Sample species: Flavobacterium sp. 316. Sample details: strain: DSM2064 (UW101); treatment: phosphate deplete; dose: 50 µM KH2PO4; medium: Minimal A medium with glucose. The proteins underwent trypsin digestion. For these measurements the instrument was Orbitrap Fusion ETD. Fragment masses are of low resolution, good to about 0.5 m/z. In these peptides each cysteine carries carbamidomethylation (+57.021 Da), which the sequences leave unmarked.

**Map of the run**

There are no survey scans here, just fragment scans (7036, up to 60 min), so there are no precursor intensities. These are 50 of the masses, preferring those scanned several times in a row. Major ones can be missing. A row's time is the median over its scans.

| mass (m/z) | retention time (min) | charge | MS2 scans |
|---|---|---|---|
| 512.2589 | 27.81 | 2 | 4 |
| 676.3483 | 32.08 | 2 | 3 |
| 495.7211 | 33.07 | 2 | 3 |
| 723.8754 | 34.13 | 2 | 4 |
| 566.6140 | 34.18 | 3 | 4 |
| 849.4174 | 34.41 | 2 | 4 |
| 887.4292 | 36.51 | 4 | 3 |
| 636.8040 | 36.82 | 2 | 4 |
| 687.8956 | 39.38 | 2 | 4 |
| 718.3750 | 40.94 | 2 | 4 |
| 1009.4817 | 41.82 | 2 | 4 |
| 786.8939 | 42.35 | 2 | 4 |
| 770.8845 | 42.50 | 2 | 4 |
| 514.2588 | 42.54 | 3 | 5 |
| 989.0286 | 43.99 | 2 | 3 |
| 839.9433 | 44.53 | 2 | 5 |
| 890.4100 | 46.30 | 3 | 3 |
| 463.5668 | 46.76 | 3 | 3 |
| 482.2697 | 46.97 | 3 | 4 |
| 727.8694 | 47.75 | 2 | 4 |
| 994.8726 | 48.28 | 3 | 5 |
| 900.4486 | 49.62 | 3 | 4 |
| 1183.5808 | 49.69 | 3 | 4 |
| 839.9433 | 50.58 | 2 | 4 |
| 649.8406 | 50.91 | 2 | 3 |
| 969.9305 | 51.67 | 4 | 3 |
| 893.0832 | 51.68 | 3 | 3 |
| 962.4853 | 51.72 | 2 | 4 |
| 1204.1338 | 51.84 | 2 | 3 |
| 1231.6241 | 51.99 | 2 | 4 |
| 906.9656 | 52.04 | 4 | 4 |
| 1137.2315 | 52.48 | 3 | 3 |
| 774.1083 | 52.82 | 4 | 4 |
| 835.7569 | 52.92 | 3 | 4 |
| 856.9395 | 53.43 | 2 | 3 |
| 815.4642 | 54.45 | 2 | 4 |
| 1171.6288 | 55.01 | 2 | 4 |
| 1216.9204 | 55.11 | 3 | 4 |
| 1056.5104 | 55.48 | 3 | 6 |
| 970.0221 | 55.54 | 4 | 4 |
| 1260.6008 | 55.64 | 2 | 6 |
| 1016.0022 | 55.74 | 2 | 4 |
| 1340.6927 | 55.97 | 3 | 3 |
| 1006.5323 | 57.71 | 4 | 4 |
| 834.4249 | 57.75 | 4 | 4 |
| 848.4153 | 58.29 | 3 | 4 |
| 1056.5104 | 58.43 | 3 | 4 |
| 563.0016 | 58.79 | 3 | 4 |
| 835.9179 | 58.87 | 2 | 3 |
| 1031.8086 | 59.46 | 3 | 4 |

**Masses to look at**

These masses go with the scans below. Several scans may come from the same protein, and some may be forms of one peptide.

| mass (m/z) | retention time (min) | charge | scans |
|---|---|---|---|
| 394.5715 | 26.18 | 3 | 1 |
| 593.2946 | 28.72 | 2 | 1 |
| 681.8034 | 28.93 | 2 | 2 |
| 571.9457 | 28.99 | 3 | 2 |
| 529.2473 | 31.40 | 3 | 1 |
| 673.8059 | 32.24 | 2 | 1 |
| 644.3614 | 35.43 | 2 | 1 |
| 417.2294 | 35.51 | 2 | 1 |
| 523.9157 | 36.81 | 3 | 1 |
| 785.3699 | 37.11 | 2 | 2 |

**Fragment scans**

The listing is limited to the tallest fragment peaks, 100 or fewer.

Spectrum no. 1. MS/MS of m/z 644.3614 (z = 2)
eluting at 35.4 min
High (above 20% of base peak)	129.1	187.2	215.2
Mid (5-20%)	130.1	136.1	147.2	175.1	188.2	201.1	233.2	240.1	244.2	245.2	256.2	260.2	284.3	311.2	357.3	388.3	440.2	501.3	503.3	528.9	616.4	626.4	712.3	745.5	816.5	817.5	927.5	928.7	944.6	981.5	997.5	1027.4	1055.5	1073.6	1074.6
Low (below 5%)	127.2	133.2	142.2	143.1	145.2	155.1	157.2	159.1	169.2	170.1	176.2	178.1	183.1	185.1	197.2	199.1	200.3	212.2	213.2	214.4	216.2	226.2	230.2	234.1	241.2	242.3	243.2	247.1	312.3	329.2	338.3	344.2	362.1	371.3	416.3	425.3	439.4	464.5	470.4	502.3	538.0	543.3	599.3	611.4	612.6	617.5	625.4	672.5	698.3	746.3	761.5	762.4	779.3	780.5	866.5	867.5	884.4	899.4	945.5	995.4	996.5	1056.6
Annotated peaks: 147.2 y1 | 260.2 y2 | 388.3 y3 | 616.4 y5 | 745.5 y6 | 816.5 y7 | 944.6 y8 | 1073.6 y9 | 215.2 b2 | 344.2 b3 | 543.3 b5 | 129.1 y1-H2O | 243.2 y2-NH3 | 371.3 y3-NH3 | 927.5 y8-NH3 | 197.2 b2-H2O | 187.2 a2 | 746.3 y6 iso1 | 817.5 y7 iso1 | 928.7 y8-NH3 iso1 | 945.5 y8 iso1
Ranking: {"TIEQAEVEKLK": 0.99}

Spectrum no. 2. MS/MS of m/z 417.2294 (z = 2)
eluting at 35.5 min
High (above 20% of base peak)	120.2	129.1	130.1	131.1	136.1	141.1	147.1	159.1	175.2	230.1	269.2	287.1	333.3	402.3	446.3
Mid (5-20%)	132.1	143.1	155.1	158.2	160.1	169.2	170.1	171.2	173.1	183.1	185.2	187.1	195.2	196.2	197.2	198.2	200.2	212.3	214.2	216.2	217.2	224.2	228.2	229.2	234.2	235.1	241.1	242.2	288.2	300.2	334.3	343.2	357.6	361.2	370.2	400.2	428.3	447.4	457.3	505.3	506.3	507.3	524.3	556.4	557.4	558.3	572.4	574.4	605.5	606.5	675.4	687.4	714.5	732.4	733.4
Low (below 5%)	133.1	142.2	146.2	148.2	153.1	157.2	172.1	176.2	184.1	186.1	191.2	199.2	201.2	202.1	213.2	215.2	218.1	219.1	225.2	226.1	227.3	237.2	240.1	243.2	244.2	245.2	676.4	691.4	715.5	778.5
Annotated peaks: 147.1 y1 | 333.3 y2 | 446.3 y3 | 574.4 y4 | 675.4 y5 | 732.4 y6 | 687.4 b6 | 129.1 y1-H2O | 428.3 y3-H2O | 557.4 y4-NH3 | 714.5 y6-H2O | 141.1 b2-H2O | 242.2 b3-H2O | 370.2 b4-H2O | 447.4 y3 iso1 | 558.3 y4-NH3 iso1 | 676.4 y5 iso1 | 733.4 y6 iso1
Ranking: {"TGTQLWK": 0.99}

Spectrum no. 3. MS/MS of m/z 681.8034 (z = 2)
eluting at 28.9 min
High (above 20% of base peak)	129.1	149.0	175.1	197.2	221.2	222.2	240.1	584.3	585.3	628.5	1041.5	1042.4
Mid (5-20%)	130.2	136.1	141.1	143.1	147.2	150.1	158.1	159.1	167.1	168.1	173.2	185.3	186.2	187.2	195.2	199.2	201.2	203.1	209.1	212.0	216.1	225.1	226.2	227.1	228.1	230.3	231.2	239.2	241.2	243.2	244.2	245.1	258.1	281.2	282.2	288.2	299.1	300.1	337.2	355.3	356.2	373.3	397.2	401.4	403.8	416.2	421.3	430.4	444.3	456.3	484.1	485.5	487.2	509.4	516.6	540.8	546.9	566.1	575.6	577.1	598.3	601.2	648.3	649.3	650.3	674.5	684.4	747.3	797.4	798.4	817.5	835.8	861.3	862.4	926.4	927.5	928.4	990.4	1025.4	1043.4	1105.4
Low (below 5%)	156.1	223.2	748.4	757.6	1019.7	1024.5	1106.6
Annotated peaks: 175.1 y1 | 648.3 y4 | 747.3 y5 | 861.3 y6 | 990.4 y7 | 1105.4 y8 | 258.1 b2 | 373.3 b3 | 1041.5 b8 | 158.1 y1-NH3 | 240.1 b2-H2O | 355.3 b3-H2O | 484.1 b4-H2O | 598.3 b5-H2O | 1024.5 b8-NH3 | 230.3 a2 | 136.1 immonium Y | 862.4 y6 iso1 | 1042.4 b8 iso1 | 1106.6 y8 iso1
Ranking: {"EKDENVYYM(ox)R": 0.99}

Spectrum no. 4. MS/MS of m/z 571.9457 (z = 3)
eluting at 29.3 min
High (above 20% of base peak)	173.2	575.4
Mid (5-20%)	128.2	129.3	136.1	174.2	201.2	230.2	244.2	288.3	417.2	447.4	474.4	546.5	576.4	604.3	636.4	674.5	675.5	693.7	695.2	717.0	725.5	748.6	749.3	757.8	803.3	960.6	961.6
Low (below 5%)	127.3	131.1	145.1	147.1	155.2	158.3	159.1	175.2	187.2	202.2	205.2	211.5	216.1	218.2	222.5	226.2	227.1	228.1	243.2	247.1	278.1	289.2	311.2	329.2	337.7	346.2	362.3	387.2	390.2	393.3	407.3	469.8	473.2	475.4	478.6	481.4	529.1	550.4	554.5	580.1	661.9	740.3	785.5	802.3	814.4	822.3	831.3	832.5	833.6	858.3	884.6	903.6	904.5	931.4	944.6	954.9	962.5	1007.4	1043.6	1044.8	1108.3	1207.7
Annotated peaks: 417.2 y3 | 474.4 y4 | 575.4 y5 | 288.3 y5 2+ | 674.5 y6 | 903.6 y8 | 960.6 y9 | 554.5 y10 2+ | 201.2 b2 | 329.2 b3 | 129.3 y1-H2O | 785.5 y7-NH3 | 748.6 y13-H2O 2+ | 311.2 b3-H2O | 173.2 a2 | 136.1 immonium Y | 475.4 y4 iso1 | 576.4 y5 iso1 | 675.5 y6 iso1
Ranking: {"TVQDYM(ox)GTQVTGNRK": 0.99}

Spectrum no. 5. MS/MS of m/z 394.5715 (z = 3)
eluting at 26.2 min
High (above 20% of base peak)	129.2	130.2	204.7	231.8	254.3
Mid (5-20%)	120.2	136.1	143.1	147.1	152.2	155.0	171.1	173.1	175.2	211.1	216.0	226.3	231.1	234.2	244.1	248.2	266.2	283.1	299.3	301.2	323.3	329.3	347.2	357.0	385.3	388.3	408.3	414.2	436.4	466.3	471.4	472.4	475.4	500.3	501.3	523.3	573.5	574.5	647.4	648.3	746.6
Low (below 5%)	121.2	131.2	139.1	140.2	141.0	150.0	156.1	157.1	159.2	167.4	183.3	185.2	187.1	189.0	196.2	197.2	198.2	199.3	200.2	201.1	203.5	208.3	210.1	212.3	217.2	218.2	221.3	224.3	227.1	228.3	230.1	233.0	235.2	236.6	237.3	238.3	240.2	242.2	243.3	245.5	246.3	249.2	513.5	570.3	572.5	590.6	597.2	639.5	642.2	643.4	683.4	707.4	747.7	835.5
Annotated peaks: 147.1 y1 | 234.2 y2 | 347.2 y3 | 475.4 y4 | 647.4 y6 | 746.6 y7 | 266.2 b2 | 323.3 b3 | 436.4 b4 | 707.4 b7 | 835.5 b8 | 129.2 y1-H2O | 329.3 y3-H2O | 248.2 b2-H2O | 747.7 y7 iso1
Ranking: {"HKGLVGDKISK": 0.99}

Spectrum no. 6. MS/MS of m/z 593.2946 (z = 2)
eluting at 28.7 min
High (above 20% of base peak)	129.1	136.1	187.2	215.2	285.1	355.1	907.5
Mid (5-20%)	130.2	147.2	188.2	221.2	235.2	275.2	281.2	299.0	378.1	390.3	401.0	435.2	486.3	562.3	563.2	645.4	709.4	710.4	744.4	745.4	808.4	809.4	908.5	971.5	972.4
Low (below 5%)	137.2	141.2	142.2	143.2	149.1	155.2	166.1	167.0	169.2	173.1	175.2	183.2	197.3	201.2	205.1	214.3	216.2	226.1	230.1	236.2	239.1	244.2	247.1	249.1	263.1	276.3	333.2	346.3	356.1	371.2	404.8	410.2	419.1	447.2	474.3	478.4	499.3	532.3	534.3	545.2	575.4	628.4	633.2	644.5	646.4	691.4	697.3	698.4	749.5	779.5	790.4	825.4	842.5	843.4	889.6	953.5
Annotated peaks: 147.2 y1 | 275.2 y2 | 390.3 y3 | 562.3 y5 | 709.4 y6 | 355.1 y6 2+ | 808.4 y7 | 404.8 y7 2+ | 971.5 y8 | 486.3 y8 2+ | 215.2 b2 | 378.1 b3 | 129.1 y1-H2O | 691.4 y6-H2O | 187.2 a2 | 136.1 immonium Y | 710.4 y6 iso1 | 809.4 y7 iso1 | 972.4 y8 iso1
Ranking: {"TLYVM(ox)GDDKK": 0.99}

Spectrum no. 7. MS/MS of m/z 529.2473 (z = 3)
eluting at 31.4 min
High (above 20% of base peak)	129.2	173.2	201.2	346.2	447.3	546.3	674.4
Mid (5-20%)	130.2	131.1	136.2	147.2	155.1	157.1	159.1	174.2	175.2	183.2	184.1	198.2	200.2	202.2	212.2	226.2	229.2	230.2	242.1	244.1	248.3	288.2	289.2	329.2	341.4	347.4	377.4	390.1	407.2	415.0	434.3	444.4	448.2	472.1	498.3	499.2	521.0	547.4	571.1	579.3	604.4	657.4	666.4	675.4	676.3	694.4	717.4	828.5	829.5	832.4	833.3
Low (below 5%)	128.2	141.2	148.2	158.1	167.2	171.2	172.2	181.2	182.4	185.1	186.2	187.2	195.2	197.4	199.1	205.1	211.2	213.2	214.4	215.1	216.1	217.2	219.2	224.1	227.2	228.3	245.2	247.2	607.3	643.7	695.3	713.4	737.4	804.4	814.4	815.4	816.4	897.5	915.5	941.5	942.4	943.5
Compared with scan 4, the neutral mass is about 128.10 Da lighter. Recurring here: scan 4's b2. Moved by the same mass: scan 4's y3 to 289.2 (y2 here), y4 to 346.2 (y3 here), y5 to 447.3 (y4 here), y6 to 546.3 (y5 here), y9 to 832.4 (y8 here).
Annotated peaks: 175.2 y1 | 289.2 y2 | 346.2 y3 | 447.3 y4 | 546.3 y5 | 674.4 y6 | 832.4 y8 | 201.2 b2 | 444.4 b4 | 607.3 b5 | 157.1 y1-H2O | 657.4 y6-NH3 | 173.2 a2 | 136.2 immonium Y | 448.2 y4 iso1 | 547.4 y5 iso1 | 675.4 y6 iso1
Ranking: {"TVQDYM(ox)GTQVTGNR": 0.99}

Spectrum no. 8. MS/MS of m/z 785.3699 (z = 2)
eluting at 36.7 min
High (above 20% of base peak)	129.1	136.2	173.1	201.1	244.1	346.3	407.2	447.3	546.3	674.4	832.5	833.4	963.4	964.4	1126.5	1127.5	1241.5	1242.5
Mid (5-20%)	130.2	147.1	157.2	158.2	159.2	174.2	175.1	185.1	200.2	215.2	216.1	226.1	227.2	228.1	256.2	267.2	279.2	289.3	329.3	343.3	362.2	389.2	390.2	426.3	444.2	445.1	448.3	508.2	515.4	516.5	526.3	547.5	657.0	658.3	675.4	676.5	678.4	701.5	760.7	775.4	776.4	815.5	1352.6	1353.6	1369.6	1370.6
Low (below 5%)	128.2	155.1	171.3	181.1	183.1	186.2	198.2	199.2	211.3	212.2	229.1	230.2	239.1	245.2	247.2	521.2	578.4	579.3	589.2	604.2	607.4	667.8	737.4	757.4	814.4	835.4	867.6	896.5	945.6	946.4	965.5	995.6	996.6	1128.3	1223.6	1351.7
Compared with scan 7, this peptide measures about 15.99 Da lighter. Shared peaks include scan 7's b5, y1, y2, y3, y4, y5, y6 and y8.
Annotated peaks: 175.1 y1 | 289.3 y2 | 346.3 y3 | 447.3 y4 | 546.3 y5 | 674.4 y6 | 775.4 y7 | 832.5 y8 | 963.4 y9 | 1126.5 y10 | 1241.5 y11 | 1369.6 y12 | 201.1 b2 | 329.3 b3 | 444.2 b4 | 607.4 b5 | 896.5 b8 | 157.2 y1-H2O | 757.4 y7-H2O | 814.4 y8-H2O | 815.5 y8-NH3 | 1223.6 y11-H2O | 1351.7 y12-H2O | 1352.6 y12-NH3 | 676.5 y12-H2O 2+ | 183.1 b2-H2O | 426.3 b4-H2O | 589.2 b5-H2O | 173.1 a2 | 579.3 a5 | 136.2 immonium Y | 448.3 y4 iso1 | 547.5 y5 iso1 | 675.4 y6 iso1 | 833.4 y8 iso1 | 964.4 y9 iso1 | 1127.5 y10 iso1 | 1242.5 y11 iso1 | 1353.6 y12-NH3 iso1
Ranking: {"TVQDYMGTQVTGNR": 0.99}

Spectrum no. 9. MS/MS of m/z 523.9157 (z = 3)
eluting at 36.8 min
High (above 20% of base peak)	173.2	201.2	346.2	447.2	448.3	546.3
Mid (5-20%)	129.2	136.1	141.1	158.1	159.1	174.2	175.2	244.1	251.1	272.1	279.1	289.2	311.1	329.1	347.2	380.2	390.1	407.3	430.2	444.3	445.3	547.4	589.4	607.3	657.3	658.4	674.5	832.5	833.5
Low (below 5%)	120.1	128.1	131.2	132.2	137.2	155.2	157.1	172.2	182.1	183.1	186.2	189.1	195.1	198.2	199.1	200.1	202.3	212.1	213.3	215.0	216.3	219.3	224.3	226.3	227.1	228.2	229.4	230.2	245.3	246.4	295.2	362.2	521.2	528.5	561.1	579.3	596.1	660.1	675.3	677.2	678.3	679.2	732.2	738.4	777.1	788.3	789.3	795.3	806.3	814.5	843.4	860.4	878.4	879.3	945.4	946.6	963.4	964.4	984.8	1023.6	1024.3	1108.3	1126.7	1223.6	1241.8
The same neutral mass as scan 8, at another charge and at about the same time. Shared peaks include scan 8's y1, y2, y3, y4, y5, y6, y8 and y9.
Annotated peaks: 175.2 y1 | 289.2 y2 | 346.2 y3 | 447.2 y4 | 546.3 y5 | 674.5 y6 | 832.5 y8 | 963.4 y9 | 201.2 b2 | 444.3 b4 | 607.3 b5 | 738.4 b6 | 795.3 b7 | 157.1 y1-H2O | 272.1 y2-NH3 | 430.2 y4-NH3 | 814.5 y8-H2O | 589.4 b5-H2O | 173.2 a2 | 329.1 b3 or y3-NH3 | 136.1 immonium Y | 448.3 y4 iso1 | 547.4 y5 iso1 | 675.3 y6 iso1 | 964.4 y9 iso1
Ranking: {"TVQDYMGTQVTGNR": 0.99}

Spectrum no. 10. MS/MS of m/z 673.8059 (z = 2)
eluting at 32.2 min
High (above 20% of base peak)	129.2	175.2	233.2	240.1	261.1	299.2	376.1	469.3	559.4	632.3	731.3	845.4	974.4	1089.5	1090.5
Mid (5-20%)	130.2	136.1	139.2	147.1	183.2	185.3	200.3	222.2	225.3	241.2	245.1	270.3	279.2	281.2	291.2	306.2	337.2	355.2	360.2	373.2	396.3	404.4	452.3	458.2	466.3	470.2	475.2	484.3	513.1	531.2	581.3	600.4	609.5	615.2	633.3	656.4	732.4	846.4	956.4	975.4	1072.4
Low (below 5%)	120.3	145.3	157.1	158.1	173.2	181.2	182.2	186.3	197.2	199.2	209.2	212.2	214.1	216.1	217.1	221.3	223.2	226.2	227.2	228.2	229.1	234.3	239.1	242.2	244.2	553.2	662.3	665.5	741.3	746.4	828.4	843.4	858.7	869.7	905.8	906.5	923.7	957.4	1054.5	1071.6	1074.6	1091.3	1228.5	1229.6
Against scan 3, the neutral mass is about 16.00 Da lighter. Recurring here: scan 3's b3 and y1. Moved by the same mass: that scan's y4 to 632.3, y5 to 731.3, y6 to 845.4, y7 to 974.4, y8 to 1089.5.
Annotated peaks: 175.2 y1 | 306.2 y2 | 469.3 y3 | 632.3 y4 | 731.3 y5 | 845.4 y6 | 974.4 y7 | 1089.5 y8 | 609.5 y9 2+ | 373.2 b3 | 157.1 y1-H2O | 158.1 y1-NH3 | 452.3 y3-NH3 | 828.4 y6-NH3 | 956.4 y7-H2O | 240.1 b2-H2O | 355.2 b3-H2O | 484.3 b4-H2O | 136.1 immonium Y | 470.2 y3 iso1 | 633.3 y4 iso1 | 732.4 y5 iso1 | 846.4 y6 iso1 | 975.4 y7 iso1 | 1090.5 y8 iso1
Ranking: {"EKDENVYYMR": 0.99}

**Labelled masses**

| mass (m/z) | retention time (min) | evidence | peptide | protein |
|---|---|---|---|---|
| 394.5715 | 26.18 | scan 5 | HKGLVGDKISK | Uncharacterized protein (A0A444W259) |
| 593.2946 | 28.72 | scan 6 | TLYVM(ox)GDDKK | Putative periplasmic protein (DUF2271) (A0A444VZ46) |
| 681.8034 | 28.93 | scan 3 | EKDENVYYM(ox)R | Outer membrane protein assembly factor BamB (A0AAC9CZX8) |
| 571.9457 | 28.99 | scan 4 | TVQDYM(ox)GTQVTGNRK | GldK (A0A1G5KD68) |
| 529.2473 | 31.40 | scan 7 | TVQDYM(ox)GTQVTGNR | GldK (A0A1G5KD68) |
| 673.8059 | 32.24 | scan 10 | EKDENVYYMR | Outer membrane protein assembly factor BamB (A0AAC9CZX8) |
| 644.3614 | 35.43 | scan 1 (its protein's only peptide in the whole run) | TIEQAEVEKLK | Ribonuclease Z (A0AAC9CWL7) (rests on one peptide) |
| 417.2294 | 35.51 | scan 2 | TGTQLWK | Outer membrane protein assembly factor BamB (A0AAC9CZX8) |
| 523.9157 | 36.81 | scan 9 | TVQDYMGTQVTGNR | GldK (A0A1G5KD68) |
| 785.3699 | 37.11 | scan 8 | TVQDYMGTQVTGNR | GldK (A0A1G5KD68) |

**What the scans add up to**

- Scans 2, 3 and 10: 2 peptides of Outer membrane protein assembly factor BamB (bamB_1, A0AAC9CZX8, Flavobacterium anhuiense). These scans cover residues 293-299 and 374-383 of its 399 residues.
- Scans 4, 7, 8 and 9: 2 peptides of GldK (pkn1_2, A0A1G5KD68, Flavobacterium anhuiense). These scans cover residues 449-463 of its 464 residues.